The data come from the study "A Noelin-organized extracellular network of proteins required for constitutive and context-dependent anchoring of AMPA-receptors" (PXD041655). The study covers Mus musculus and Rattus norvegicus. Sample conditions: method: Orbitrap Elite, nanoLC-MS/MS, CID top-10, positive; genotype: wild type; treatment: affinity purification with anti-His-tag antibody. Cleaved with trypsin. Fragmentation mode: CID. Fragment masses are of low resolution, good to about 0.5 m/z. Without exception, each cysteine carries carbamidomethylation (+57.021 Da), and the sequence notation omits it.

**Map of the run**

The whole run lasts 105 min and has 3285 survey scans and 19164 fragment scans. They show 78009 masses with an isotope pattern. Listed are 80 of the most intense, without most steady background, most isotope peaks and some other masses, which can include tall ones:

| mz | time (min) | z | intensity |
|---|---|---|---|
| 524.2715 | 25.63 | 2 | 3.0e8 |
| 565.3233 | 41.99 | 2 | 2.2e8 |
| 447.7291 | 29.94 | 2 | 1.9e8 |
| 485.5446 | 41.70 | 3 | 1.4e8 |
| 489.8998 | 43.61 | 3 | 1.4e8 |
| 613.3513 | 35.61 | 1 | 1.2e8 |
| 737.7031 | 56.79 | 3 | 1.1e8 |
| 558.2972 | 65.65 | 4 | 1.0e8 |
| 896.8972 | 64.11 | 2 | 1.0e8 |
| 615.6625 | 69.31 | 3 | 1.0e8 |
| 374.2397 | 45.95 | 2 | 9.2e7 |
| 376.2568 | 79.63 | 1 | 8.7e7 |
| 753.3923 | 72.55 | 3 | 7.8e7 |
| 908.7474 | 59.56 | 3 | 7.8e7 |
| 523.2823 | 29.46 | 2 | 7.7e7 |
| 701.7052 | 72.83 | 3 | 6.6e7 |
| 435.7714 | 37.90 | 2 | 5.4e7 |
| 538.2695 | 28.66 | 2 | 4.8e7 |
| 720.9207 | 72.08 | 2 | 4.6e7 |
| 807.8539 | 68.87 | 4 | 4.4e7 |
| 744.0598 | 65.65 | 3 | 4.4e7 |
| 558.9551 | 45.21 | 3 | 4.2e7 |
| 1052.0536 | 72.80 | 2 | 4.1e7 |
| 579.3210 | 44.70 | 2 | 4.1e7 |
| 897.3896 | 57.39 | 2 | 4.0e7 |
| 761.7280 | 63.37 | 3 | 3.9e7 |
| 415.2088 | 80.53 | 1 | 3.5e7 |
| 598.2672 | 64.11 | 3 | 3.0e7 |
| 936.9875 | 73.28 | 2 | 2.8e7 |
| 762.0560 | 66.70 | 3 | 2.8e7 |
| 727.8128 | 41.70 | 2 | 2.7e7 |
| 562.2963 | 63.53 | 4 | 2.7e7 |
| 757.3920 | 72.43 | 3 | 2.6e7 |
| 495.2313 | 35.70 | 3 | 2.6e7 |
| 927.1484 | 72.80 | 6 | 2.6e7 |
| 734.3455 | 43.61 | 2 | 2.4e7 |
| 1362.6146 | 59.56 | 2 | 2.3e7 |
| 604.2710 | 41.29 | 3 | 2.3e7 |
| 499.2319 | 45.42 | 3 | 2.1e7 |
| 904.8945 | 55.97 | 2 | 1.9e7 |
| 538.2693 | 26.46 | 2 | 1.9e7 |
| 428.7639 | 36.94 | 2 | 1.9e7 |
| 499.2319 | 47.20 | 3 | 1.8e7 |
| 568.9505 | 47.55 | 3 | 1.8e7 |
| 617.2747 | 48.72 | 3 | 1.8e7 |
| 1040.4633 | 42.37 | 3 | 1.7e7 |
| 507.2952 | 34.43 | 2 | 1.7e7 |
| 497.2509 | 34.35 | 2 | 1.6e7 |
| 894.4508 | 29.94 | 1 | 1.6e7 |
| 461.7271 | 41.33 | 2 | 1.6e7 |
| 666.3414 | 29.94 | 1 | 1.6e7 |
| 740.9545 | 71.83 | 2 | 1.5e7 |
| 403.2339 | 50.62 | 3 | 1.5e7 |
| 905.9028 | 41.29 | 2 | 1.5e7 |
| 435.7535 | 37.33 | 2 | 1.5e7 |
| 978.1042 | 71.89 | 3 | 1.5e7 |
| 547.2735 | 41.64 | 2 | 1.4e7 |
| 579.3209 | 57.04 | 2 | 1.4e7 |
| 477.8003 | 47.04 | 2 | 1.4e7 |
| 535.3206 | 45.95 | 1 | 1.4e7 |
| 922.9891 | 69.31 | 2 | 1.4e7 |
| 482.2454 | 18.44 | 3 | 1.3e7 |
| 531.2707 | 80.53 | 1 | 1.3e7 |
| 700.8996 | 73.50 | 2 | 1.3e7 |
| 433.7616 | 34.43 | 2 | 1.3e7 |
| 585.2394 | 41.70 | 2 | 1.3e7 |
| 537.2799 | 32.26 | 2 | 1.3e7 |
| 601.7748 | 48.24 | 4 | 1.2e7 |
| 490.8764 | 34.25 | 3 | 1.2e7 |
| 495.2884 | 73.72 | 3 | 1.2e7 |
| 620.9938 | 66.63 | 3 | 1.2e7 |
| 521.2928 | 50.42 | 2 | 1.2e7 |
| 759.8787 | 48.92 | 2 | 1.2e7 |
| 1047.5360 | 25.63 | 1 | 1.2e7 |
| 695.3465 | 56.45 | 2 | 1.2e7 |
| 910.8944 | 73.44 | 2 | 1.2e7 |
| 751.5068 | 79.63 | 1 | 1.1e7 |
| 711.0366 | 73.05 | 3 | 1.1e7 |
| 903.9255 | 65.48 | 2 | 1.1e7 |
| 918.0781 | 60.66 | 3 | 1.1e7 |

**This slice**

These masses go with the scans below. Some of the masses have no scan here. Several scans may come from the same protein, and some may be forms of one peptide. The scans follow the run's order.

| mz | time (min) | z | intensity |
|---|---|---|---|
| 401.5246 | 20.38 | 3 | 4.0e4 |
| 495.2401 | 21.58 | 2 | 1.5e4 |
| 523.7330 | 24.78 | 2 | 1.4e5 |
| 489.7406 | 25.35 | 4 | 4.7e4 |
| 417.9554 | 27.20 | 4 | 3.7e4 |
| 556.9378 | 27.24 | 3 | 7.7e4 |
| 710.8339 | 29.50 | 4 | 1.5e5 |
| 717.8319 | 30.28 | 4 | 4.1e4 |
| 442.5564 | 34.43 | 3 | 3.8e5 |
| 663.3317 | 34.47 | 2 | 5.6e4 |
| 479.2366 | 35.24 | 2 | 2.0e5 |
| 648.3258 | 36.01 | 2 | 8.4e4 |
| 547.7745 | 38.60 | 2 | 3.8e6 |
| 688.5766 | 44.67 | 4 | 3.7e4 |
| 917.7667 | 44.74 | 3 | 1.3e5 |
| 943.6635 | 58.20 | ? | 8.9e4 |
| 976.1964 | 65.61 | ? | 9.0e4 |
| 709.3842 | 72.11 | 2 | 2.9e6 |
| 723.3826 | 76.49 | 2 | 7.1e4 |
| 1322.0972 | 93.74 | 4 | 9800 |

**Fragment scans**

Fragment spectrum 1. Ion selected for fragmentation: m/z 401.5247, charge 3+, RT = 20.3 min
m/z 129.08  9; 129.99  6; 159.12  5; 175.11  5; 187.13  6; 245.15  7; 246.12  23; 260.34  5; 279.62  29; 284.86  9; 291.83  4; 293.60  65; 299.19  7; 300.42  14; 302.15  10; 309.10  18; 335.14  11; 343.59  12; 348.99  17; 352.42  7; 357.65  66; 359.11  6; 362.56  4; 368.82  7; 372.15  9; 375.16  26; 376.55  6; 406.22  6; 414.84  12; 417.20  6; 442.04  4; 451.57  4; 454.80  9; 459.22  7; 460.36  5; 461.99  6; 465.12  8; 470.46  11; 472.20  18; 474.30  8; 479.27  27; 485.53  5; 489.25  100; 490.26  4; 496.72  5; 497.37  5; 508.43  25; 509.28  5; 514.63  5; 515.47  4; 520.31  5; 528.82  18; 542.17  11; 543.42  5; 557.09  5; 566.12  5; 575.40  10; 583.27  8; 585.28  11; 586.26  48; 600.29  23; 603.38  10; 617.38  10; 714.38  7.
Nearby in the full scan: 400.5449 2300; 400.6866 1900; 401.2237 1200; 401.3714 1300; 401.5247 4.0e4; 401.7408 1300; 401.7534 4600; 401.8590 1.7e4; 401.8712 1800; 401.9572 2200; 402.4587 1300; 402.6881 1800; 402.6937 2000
Suggested sequence: REGGWQNEAR
Est. probability: 99%
Source protein: SH3 and multiple ankyrin repeat domains protein 1 (Shank1, D3YZU1)
Interpreted peaks: a1 129.08, W immonium 159.12, y1 175.11, y4^2+ 245.15, y2 246.12, b5-18^2+ 284.86, b5^2+ 293.60, y5^2+ 309.10, b6^2+ 357.65, a4 372.15, y3 375.16, b7^2+ 414.84, y8^2+ 459.22, y4-17 472.20, b8^2+ 479.27, y4 489.25, y4 iso1 490.26, b5 586.26, y5-17 600.29, y5 617.38, b6 714.38

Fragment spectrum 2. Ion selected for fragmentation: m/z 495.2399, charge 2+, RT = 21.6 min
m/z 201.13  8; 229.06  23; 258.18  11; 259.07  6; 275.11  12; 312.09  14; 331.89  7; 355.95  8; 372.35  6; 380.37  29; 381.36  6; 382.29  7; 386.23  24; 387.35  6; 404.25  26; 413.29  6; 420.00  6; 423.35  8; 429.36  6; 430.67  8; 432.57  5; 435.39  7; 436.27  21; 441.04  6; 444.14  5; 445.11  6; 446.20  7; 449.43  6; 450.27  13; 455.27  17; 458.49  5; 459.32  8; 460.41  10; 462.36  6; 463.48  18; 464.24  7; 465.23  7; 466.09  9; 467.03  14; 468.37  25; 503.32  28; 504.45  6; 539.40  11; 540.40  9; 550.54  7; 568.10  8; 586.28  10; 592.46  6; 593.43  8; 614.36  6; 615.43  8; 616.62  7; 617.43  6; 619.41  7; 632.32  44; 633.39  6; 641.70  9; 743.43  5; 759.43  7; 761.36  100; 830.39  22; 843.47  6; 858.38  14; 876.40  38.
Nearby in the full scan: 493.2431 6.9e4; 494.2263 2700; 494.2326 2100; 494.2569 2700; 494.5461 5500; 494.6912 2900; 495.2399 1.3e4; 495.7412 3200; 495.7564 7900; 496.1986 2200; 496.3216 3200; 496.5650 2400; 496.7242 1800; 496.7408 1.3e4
Suggested sequence: LS(fo)EEVEQK
Est. probability: 85%
Source protein: F-box only protein 41 (Fbxo41, Q6NS60)
Interpreted peaks: a2 201.13, b2 229.06, y2-17 258.18, y2 275.11, y3-18 386.23, y3-18 iso1 387.35, y3 404.25, y4 503.32, y4 iso1 504.45, b5 586.28, y5-18 614.36, y5 632.32, y5 iso1 633.39, y6-18 743.43, y6 761.36, b7 843.47, y7-18 858.38, y7 876.40

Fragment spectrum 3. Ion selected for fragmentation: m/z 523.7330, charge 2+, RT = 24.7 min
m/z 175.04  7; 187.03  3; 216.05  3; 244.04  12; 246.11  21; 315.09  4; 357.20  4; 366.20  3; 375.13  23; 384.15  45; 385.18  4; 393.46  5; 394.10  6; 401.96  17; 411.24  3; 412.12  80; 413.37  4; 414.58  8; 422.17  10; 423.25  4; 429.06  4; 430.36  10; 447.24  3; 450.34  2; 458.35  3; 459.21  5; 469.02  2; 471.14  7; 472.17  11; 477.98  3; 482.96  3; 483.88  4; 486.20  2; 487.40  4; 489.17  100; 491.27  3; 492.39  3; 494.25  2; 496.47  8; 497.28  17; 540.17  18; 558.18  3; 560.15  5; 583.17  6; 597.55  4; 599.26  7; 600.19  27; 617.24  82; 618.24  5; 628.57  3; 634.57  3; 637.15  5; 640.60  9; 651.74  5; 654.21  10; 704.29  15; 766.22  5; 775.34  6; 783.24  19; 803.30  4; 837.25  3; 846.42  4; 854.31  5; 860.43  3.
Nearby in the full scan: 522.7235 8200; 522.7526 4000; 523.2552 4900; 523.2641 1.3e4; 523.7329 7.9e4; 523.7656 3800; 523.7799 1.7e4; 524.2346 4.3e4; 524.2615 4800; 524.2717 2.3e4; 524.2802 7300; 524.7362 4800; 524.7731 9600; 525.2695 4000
Against scan 1, the neutral mass is about 156.10 Da lighter. The peaks in common include that scan's y1, y2, y3, y4 and y5. Shifted by that mass: that scan's b6 to 558.18 (b5 here).
Suggested sequence: EGGWQNEAR
Est. probability: 99%
Source protein: SH3 and multiple ankyrin repeat domains protein 1 (Shank1, D3YZU1)
Interpreted peaks: y1 175.04, b2 187.03, a3 216.05, b3 244.04, y2 246.11, y3-18 357.20, y3 375.13, b4-18 412.12, y4-18 471.14, y4-17 472.17, y4 489.17, b5-18 540.17, b5 558.18, y5-18 599.26, y5-17 600.19, y5 617.24, y5 iso1 618.24, b6-18 654.21, b7-18 783.24, y6 803.30, b8-18 854.31, y7 860.43

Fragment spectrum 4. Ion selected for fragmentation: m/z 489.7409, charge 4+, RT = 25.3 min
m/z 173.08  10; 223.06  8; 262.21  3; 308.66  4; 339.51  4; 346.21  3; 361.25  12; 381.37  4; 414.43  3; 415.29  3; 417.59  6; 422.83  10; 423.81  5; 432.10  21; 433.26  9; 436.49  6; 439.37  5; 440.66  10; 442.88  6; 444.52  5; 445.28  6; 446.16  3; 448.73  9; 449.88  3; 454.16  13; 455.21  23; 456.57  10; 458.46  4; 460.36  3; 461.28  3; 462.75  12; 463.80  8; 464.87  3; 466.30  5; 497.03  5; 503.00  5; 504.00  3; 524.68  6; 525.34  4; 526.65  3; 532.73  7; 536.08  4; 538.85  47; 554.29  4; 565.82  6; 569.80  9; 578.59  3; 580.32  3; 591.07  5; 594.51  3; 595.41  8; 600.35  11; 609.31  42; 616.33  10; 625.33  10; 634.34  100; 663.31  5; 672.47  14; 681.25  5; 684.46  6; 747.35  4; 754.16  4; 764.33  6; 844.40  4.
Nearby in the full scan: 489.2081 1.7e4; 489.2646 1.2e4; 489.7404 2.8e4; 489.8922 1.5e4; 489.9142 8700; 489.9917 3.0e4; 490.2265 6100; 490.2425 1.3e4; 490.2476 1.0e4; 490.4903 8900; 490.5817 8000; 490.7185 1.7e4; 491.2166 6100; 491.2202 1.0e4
Suggested sequence: MREHHAGSAVPSTYAVSR
Est. probability: 99%
Source protein: F-box only protein 41 (Fbxo41, Q6NS60)
Interpreted peaks: y2 262.21, y3 361.25, y4 432.10, y8^2+ 440.66, b8^2+ 454.16, b10^2+ 538.85, b4 554.29, y11^2+ 569.80, y5 595.41, y17^3+ 609.31, b13-18^2+ 672.47

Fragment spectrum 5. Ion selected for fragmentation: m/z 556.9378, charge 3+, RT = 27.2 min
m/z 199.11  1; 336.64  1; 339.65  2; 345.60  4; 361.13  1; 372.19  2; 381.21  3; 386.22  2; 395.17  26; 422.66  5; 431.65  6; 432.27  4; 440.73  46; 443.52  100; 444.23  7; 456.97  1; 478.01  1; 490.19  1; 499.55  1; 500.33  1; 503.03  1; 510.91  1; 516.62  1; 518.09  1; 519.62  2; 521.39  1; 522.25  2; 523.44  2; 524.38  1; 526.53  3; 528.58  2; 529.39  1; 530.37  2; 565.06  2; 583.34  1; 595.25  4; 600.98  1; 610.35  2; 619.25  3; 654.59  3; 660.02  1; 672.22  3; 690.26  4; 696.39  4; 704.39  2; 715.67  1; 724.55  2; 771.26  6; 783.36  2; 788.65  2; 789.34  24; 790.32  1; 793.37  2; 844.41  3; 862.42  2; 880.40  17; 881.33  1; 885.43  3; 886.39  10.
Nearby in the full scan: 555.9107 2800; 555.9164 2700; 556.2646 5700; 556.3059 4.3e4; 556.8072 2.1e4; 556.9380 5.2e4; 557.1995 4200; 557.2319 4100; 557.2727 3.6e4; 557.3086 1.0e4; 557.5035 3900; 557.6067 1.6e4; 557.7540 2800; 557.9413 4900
Relative to scan 4, this peptide measures about 287.14 Da lighter. Recurring here: scan 4's y4, y5 and y8^2+. Moved by the same mass, divided by the ion's charge: that scan's b10^2+ to 395.17 (b8^2+ here).
Suggested sequence: EHHAGSAVPSTYAVSR
Est. probability: 99%
Source protein: F-box only protein 41 (Fbxo41, Q6NS60)
Interpreted peaks: b7^2+ 345.60, b8^2+ 395.17, y8-18^2+ 431.65, y4 432.27, y8^2+ 440.73, b9^2+ 443.52, y5 595.25, b7-18 672.22, b7 690.26, y6 696.39, b8-18 771.26, y7 783.36, b8 789.34, b8 iso1 790.32, y8-18 862.42, y8 880.40, y8 iso1 881.33, b9 886.39

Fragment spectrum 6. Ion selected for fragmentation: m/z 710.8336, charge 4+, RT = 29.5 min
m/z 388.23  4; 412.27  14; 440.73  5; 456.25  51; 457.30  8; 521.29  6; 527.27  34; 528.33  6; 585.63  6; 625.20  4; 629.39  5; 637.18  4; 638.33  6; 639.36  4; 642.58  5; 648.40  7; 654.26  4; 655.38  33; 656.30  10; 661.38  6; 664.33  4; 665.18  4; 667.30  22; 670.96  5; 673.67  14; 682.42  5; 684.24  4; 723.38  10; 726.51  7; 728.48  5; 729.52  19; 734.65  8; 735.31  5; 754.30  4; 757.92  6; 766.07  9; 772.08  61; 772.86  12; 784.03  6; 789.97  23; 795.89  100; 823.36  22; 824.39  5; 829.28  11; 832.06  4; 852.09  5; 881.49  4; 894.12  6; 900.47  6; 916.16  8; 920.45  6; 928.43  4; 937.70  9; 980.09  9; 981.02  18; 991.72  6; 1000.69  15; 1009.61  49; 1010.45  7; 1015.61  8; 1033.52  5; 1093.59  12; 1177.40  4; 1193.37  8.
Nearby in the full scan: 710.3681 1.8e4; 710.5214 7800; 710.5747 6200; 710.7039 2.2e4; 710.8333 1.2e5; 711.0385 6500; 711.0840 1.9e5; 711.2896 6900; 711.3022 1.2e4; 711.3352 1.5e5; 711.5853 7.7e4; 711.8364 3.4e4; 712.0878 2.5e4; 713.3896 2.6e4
Suggested sequence: GGGPSPTSGAPSPSHHSSSGGSSGPAQAPALR
Est. probability: 90%
Source protein: SH3 and multiple ankyrin repeat domains protein 1 (Shank1, D3YZU1)
Interpreted peaks: y8^2+ 412.27, y4 456.25, y4 iso1 457.30, y5 527.27, y5 iso1 528.33, y6 655.38, y6 iso1 656.30, b24^3+ 673.67, y7 726.51, b26^3+ 729.52, b27^3+ 772.08, y17^2+ 784.03, b28^3+ 795.89, y8 823.36, y8 iso1 824.39, y27^3+ 829.28, b22^2+ 937.70, b23^2+ 981.02, b24-18^2+ 1000.69, b24^2+ 1009.61, b26^2+ or y12-18 1093.59

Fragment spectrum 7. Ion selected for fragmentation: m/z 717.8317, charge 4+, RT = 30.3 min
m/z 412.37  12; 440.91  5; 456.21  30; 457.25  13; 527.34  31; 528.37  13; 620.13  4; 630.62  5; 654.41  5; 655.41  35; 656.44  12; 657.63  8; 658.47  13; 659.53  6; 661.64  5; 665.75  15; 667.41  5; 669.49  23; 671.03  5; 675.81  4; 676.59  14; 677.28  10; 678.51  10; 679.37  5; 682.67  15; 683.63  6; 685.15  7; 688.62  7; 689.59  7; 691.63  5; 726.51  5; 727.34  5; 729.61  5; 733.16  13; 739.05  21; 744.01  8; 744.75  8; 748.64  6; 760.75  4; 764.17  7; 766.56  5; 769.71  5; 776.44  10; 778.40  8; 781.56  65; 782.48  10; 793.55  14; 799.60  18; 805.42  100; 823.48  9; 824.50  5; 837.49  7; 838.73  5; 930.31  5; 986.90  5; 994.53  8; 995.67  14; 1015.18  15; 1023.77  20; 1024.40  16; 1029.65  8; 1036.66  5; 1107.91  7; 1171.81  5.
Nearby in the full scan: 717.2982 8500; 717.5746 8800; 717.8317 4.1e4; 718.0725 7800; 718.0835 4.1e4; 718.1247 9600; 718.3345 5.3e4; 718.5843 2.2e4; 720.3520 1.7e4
Suggested sequence: unknown

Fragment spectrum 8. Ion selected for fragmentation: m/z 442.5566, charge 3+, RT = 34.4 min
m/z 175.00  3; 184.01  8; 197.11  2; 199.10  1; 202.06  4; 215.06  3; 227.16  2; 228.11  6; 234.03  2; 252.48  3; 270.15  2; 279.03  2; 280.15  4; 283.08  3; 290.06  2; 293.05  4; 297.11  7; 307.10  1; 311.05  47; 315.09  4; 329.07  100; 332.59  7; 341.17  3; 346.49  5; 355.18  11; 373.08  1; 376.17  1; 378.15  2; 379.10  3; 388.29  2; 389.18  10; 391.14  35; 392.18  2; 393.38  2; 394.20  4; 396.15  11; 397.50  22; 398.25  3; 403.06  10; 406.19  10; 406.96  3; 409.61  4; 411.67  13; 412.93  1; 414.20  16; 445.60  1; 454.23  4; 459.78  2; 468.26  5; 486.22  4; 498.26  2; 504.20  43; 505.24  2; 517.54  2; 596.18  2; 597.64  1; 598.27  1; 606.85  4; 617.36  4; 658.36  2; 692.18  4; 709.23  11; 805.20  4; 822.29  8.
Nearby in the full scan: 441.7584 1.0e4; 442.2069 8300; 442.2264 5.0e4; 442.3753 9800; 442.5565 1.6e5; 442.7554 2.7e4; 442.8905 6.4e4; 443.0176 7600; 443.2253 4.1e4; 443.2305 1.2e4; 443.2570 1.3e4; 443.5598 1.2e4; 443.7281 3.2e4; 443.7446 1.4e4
Suggested sequence: ISHCPNILTDR
Est. probability: 99%
Source protein: F-box only protein 41 (Fbxo41, Q6NS60)
Interpreted peaks: y1 175.00, b6^2+ 355.18, y3 391.14, y3 iso1 392.18, b7-18^2+ or b7-17^2+ 403.06, y7-17^2+ or y7-18^2+ 406.19, b7^2+ 411.67, b8^2+ 468.26, y4 504.20, y4 iso1 505.24, y10^2+ 606.85, y5 617.36, b6 709.23, b7 822.29

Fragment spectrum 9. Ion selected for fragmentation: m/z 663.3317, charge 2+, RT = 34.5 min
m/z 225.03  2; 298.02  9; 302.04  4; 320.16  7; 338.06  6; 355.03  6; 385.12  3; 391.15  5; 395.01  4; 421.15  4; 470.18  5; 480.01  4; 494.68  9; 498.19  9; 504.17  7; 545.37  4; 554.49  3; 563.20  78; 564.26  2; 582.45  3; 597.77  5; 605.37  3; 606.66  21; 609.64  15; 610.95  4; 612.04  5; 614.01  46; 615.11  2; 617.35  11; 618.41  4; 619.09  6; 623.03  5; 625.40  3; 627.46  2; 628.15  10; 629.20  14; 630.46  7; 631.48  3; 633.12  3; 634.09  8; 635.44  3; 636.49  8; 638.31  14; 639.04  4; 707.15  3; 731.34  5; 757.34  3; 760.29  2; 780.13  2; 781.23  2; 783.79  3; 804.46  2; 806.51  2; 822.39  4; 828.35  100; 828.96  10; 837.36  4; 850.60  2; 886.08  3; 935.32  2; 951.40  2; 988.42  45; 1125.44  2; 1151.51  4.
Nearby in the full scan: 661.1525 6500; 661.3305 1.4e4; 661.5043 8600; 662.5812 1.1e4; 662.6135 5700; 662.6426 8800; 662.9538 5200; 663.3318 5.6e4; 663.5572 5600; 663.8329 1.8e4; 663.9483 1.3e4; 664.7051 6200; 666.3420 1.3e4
Same neutral mass as scan 8, in a different charge state and at about the same time. Recurring here: scan 8's b7, y3, y4, y5 and y10^2+.
Suggested sequence: ISHCPNILTDR
Est. probability: 99%
Source protein: F-box only protein 41 (Fbxo41, Q6NS60)
Interpreted peaks: b5^2+ 298.02, b3-18 320.16, b3 338.06, y3 391.15, a4 470.18, y8^2+ 494.68, b4 498.19, y4 504.17, y9^2+ 563.20, y10^2+ 606.66, y5 617.35, y5 iso1 618.41, y6 731.34, b7 822.39, y7 828.35, y8 988.42, y9 1125.44, b10 1151.51

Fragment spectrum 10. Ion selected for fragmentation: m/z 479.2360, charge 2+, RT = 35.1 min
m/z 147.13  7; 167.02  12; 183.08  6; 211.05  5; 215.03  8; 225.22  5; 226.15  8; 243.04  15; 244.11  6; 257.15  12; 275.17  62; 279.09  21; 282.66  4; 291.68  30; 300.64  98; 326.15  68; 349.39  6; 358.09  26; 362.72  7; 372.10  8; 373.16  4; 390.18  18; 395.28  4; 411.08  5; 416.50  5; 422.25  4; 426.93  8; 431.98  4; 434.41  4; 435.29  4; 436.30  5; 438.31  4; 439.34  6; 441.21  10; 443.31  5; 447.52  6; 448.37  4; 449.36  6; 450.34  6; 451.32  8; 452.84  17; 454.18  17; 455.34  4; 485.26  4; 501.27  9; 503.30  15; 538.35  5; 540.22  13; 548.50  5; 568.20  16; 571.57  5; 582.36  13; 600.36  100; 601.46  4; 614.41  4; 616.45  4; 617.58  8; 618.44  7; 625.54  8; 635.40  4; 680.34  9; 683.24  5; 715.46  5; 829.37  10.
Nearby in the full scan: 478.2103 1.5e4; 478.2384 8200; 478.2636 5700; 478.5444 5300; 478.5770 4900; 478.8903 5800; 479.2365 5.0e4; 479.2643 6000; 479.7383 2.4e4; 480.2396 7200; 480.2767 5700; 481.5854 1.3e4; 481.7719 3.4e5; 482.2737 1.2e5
Suggested sequence: (pyro)-QMDPLDKK
Est. probability: 99%
Source protein: Disks large-associated protein 1 (Dlgap1, Q9D415)
Interpreted peaks: y1 147.13, a2 215.03, b2-17 226.15, b2 243.04, y2-18 257.15, y2 275.17, y5-18^2+ 291.68, y5^2+ 300.64, b3 358.09, y3-18 372.10, y3 390.18, y4-18 485.26, y4 503.30, a5 540.22, b5 568.20, y5-18 582.36, y5 600.36, y5 iso1 601.46, b6 683.24, y6 715.46, y7-17 829.37

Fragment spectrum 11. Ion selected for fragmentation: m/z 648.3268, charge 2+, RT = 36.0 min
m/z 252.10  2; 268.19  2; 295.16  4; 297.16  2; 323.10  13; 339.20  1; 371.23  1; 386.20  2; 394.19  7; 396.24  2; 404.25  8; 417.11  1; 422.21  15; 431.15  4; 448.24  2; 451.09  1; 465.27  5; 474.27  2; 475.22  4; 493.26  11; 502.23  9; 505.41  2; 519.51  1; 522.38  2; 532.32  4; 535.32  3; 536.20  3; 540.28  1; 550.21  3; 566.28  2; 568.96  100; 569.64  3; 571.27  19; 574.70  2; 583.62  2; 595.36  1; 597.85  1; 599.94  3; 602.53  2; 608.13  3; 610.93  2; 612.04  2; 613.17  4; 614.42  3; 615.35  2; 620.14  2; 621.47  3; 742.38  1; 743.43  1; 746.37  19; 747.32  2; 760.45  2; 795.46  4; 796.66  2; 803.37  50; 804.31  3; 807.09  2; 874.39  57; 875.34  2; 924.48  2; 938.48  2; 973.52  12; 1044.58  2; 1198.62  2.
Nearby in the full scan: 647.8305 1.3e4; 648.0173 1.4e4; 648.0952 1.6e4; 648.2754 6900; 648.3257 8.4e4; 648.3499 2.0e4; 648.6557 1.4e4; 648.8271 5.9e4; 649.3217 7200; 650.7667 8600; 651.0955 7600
Suggested sequence: PGPAVAGPLNSCR
Est. probability: 99%
Source protein: F-box only protein 41 (Fbxo41, Q6NS60)
Interpreted peaks: a4 295.16, b4 323.10, a5 394.19, b5-18 404.25, y3 or b5 422.21, a6 465.27, b6-18 475.22, b6 493.26, b7-18 532.32, y4 536.20, b7 550.21, y11^2+ 571.27, y12^2+ 599.94, y6 746.37, y6 iso1 747.32, b9 760.45, y7 803.37, y7 iso1 804.31, y8 874.39, y8 iso1 875.34, y9 973.52, y10 1044.58

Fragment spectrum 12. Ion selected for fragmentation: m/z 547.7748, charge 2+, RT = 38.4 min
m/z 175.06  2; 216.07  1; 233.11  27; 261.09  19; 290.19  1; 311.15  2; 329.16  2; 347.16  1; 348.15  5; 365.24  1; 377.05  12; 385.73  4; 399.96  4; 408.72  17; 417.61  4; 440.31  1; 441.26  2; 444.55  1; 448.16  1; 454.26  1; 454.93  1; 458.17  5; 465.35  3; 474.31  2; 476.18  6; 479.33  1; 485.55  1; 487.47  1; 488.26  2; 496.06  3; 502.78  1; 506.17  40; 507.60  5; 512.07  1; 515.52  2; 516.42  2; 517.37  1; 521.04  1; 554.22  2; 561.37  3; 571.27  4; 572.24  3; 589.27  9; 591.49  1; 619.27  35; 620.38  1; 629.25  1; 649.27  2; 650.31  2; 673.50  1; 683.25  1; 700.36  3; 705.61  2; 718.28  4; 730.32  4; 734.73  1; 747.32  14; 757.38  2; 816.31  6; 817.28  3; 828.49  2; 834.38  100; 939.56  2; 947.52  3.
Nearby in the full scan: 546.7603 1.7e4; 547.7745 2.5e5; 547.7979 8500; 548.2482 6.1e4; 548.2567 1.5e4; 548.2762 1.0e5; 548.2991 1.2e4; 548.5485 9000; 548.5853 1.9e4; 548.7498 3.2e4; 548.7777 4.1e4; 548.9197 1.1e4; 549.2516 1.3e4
Suggested sequence: FLSQIESDR
Est. probability: 99%
Source protein: Hexokinase-1 (Hk1, P17710) (or a close relative)
Interpreted peaks: a2 233.11, b2 261.09, b3 348.15, y3 377.05, y7-18^2+ 408.72, y7^2+ 417.61, b4-18 458.17, y8^2+ 474.31, b4 476.18, y4 506.17, a5 561.37, b5-18 571.27, b5 589.27, y5 619.27, y5 iso1 620.38, b6-18 700.36, b6 718.28, y6-17 730.32, y6 747.32, y7-18 816.31, y7 834.38, y8 947.52

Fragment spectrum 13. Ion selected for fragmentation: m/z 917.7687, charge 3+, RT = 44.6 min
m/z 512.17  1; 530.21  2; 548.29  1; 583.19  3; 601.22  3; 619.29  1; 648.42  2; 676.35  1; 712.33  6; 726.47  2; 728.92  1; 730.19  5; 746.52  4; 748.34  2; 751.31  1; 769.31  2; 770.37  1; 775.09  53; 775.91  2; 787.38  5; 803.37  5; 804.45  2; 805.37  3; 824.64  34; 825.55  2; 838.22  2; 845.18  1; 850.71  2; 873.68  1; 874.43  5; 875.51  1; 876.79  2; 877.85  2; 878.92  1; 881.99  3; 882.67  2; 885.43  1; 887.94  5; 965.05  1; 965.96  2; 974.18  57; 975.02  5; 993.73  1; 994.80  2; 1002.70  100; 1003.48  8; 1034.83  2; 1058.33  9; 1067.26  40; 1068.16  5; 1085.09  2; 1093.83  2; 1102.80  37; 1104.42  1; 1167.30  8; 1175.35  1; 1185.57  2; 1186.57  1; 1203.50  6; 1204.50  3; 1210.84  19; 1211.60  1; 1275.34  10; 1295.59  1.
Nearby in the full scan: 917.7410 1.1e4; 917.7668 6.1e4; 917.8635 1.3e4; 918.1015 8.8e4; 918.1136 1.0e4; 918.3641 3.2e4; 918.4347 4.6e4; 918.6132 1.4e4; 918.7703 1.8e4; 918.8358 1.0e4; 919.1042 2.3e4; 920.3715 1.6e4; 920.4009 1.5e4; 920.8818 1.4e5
Suggested sequence: TTESEAEGPSDVPRPGPAVAGPLNSCR
Est. probability: 99%
Source protein: F-box only protein 41 (Fbxo41, Q6NS60)
Interpreted peaks: b5-18 530.21, b6-18 601.22, y13^2+ 648.42, b7 748.34, y15^2+ 775.09, b8-18 787.38, y7 803.37, y7 iso1 804.45, b8 805.37, y16^2+ 824.64, y8 874.43, y8 iso1 875.51, y17^2+ 881.99, y19^2+ 974.18, y20^2+ 1002.70, y21-18^2+ 1058.33, y21^2+ 1067.26, y22^2+ 1102.80, y23^2+ 1167.30, b12-18 1185.57, b12-18 iso1 1186.57, b12 1203.50, b12 iso1 1204.50, y24^2+ 1210.84, y25^2+ 1275.34

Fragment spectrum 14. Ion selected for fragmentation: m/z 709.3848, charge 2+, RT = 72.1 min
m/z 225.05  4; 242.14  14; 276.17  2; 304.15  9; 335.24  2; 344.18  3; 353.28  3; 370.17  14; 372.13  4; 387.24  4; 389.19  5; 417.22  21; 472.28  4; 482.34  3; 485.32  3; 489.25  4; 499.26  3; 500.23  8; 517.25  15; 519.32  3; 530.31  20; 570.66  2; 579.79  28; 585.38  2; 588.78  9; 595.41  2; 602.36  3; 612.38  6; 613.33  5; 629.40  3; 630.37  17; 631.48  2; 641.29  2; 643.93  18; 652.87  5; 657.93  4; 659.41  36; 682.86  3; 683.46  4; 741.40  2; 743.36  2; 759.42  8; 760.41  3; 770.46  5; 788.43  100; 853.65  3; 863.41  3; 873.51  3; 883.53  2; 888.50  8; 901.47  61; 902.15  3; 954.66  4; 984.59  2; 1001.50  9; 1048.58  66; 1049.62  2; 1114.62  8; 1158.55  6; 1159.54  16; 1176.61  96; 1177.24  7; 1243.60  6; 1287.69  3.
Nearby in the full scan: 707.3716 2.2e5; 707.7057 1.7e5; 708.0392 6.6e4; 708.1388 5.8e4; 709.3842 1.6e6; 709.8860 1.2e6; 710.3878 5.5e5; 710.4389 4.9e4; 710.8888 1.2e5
Suggested sequence: LQQFIEELLER
Est. probability: 99%
Source protein: F-box only protein 41 (Fbxo41, Q6NS60)
Interpreted peaks: b2-17 225.05, b2 242.14, y2 304.15, b3-17 353.28, b3 370.17, y3 417.22, a4 489.25, b4-18 499.26, b4-17 500.23, b4 517.25, y4 530.31, y9-18^2+ 579.79, y9^2+ 588.78, a5 602.36, b5-18 612.38, b5 630.37, b5 iso1 631.48, y5-18 641.29, y10-18^2+ 643.93, y10^2+ 652.87, y5 659.41, b6-18 741.40, b6 759.42, b6 iso1 760.41, y6-18 770.46, y6 788.43, y7-18 883.53, b7 888.50, y7 901.47, b8 1001.50, y8 1048.58, y8 iso1 1049.62, b9 1114.62, y9-18 1158.55, y9-17 1159.54, y9 1176.61, b10 1243.60, y10-17 1287.69

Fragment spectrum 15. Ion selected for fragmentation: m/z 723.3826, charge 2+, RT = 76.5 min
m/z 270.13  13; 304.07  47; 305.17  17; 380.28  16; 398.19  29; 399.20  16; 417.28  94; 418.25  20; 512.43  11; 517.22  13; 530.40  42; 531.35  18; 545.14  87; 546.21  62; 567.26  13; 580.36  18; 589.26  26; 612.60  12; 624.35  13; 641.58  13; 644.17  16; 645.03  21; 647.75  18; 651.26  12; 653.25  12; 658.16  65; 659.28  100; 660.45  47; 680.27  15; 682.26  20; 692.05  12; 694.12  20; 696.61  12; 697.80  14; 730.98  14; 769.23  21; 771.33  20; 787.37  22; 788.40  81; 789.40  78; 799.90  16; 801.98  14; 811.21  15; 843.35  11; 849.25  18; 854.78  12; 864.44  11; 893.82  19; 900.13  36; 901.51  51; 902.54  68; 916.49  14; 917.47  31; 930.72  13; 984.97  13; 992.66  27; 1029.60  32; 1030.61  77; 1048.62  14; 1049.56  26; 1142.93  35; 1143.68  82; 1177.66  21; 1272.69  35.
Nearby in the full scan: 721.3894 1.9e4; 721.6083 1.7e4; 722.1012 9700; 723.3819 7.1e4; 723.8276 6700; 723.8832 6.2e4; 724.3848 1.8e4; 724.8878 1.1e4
Compared with scan 14, this peptide measures about 28.00 Da heavier. The peaks in common include that scan's y2, y3, y4, y5, y6, y7 and y8. Shifted by that mass: scan 14's b2 to 270.13, b3 to 398.19, b4 to 545.14, b5 to 658.16, b6 to 787.37.
Suggested sequence: (fo)-LQQFIEELLER
Est. probability: 90%
Source protein: F-box only protein 41 (Fbxo41, Q6NS60)
Interpreted peaks: b2 270.13, y2 304.07, b3-18 380.28, b3 398.19, y3 417.28, y3 iso1 418.25, a4 517.22, y4 530.40, y4 iso1 531.35, b4 545.14, b5 658.16, y5 659.28, y5 iso1 660.45, b6-18 769.23, y6-17 771.33, b6 787.37, y6 788.40, y7 901.51, b7 916.49, b8 1029.60, y8 1048.62

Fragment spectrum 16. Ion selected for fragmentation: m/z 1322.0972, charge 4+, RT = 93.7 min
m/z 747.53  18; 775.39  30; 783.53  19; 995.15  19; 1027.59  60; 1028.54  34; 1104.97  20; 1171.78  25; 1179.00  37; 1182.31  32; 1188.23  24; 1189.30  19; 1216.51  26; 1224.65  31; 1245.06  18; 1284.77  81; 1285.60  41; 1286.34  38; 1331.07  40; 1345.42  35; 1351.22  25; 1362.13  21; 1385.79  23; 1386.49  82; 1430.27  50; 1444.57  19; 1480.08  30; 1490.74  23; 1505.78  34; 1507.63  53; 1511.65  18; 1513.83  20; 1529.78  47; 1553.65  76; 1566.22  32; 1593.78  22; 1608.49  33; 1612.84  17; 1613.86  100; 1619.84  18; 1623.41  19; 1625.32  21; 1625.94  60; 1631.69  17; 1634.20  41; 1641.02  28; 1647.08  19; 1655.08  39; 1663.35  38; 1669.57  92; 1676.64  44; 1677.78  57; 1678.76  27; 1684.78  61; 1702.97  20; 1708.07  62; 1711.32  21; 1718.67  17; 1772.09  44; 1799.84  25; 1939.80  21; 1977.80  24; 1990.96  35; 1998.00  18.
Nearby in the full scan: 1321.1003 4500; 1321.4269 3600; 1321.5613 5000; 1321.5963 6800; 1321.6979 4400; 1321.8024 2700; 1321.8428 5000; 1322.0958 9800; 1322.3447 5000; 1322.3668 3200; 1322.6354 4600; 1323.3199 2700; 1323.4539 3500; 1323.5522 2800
Suggested sequence: no peptide assigned

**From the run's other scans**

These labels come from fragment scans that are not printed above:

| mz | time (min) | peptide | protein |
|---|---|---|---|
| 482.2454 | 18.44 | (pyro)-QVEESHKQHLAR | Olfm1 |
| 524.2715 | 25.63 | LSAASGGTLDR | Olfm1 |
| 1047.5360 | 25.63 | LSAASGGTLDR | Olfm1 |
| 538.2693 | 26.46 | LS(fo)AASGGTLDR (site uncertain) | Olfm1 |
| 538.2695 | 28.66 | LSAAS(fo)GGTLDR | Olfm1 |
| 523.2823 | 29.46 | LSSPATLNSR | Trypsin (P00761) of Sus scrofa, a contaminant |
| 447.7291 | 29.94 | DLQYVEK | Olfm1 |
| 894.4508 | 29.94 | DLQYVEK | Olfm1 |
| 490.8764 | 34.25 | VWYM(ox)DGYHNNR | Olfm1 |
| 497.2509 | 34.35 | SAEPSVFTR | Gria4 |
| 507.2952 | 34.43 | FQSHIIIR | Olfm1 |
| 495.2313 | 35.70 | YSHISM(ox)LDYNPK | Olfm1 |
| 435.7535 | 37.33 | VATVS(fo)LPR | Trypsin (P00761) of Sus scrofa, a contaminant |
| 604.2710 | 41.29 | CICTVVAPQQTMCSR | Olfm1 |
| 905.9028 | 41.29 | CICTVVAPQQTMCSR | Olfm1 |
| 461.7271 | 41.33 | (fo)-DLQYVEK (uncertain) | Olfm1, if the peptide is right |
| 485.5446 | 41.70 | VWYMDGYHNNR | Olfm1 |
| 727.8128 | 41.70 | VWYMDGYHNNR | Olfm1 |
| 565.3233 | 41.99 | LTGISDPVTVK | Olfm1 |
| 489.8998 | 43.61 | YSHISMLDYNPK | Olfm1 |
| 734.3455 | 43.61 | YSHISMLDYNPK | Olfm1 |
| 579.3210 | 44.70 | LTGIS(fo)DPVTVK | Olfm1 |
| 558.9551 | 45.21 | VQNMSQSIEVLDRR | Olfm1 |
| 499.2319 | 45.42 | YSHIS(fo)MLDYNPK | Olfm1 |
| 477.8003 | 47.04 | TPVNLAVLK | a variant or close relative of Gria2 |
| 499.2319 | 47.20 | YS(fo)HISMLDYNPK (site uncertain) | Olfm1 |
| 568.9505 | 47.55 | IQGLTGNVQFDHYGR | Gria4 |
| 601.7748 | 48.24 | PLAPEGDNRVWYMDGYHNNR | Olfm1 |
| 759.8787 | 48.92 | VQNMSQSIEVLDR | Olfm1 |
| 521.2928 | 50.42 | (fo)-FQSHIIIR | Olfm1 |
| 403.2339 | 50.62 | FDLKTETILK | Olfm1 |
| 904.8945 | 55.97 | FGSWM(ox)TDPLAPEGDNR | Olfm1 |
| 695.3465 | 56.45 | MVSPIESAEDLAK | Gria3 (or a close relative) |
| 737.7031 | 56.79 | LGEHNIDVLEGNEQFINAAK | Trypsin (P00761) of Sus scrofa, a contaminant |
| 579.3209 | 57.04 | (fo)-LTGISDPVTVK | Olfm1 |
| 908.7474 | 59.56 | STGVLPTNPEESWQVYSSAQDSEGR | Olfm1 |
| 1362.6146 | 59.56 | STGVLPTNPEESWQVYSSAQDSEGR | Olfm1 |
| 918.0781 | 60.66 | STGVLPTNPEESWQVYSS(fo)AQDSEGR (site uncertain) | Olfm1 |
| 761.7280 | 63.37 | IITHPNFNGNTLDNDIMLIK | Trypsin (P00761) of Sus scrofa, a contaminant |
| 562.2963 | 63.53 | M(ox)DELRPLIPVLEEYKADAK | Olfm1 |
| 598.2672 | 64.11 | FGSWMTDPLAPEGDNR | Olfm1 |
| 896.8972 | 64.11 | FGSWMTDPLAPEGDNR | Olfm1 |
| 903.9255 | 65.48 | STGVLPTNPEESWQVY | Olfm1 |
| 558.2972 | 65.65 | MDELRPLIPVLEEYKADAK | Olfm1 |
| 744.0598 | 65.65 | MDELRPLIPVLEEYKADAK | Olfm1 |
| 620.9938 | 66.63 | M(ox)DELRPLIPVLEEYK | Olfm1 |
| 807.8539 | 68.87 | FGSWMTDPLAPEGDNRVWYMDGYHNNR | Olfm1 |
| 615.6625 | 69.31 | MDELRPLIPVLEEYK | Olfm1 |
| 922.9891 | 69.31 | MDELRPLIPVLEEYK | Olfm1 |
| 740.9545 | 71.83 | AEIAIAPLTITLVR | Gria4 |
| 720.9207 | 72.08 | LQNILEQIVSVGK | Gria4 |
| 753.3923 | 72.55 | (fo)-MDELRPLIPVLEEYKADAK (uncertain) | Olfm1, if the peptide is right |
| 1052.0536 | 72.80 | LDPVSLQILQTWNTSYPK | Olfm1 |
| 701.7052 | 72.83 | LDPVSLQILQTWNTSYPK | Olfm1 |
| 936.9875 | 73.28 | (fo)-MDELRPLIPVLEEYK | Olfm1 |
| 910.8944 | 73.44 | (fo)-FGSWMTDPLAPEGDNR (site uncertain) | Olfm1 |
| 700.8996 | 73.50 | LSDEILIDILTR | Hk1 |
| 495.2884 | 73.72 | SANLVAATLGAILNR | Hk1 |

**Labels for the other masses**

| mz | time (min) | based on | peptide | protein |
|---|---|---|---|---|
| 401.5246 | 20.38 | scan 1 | REGGWQNEAR | Shank1 |
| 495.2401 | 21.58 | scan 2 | LS(fo)EEVEQK | Fbxo41 |
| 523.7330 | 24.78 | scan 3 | EGGWQNEAR | Shank1 |
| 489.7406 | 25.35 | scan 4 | MREHHAGSAVPSTYAVSR | Fbxo41 |
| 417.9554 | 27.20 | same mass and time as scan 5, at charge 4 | EHHAGSAVPSTYAVSR | Fbxo41 |
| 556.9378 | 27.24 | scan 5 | EHHAGSAVPSTYAVSR | Fbxo41 |
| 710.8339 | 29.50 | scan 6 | GGGPSPTSGAPSPSHHSSSGGSSGPAQAPALR | Shank1 |
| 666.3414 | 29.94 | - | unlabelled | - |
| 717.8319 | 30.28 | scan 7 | unlabelled | - |
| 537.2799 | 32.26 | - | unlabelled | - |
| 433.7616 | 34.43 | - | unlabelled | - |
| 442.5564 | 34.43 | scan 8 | ISHCPNILTDR | Fbxo41 |
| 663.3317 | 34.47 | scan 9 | ISHCPNILTDR | Fbxo41 |
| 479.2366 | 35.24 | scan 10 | (pyro)-QMDPLDKK | Dlgap1 |
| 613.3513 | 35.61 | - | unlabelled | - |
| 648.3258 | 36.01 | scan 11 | PGPAVAGPLNSCR | Fbxo41 |
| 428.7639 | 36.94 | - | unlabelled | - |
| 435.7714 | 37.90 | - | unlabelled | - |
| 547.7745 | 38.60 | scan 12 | FLSQIESDR | Hk1 (or a close relative) |
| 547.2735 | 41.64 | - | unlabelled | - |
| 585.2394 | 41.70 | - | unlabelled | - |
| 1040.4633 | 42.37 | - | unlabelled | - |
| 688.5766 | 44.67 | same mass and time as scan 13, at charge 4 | TTESEAEGPSDVPRPGPAVAGPLNSCR | Fbxo41 |
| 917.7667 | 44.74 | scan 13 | TTESEAEGPSDVPRPGPAVAGPLNSCR | Fbxo41 |
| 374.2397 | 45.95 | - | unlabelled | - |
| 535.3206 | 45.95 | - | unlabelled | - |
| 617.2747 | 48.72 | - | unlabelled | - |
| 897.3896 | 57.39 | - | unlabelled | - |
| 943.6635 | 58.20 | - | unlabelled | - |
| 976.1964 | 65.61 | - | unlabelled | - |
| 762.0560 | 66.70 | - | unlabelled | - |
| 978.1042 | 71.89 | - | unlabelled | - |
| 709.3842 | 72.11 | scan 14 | LQQFIEELLER | Fbxo41 |
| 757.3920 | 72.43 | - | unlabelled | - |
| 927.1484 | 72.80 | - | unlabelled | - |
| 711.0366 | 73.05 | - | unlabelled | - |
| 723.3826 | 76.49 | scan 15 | (fo)-LQQFIEELLER | Fbxo41 |
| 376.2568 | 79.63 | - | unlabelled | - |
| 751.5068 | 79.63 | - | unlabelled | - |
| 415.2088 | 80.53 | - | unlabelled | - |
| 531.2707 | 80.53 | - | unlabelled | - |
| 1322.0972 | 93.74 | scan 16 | unlabelled | - |

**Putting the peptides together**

- Scans 1, 3 and 6: 3 peptides of SH3 and multiple ankyrin repeat domains protein 1 (Shank1, D3YZU1). These scans cover residues 1060-1091 and 1246-1255 of its 2167 residues.
- Scans 2, 4, 5, 8, 9, 11, 13, 14 and 15: 7 peptides of F-box only protein 41 (Fbxo41, Q6NS60). These scans cover residues 220-227, 323-333, 375-392, 491-517 and 662-672 of its 873 residues.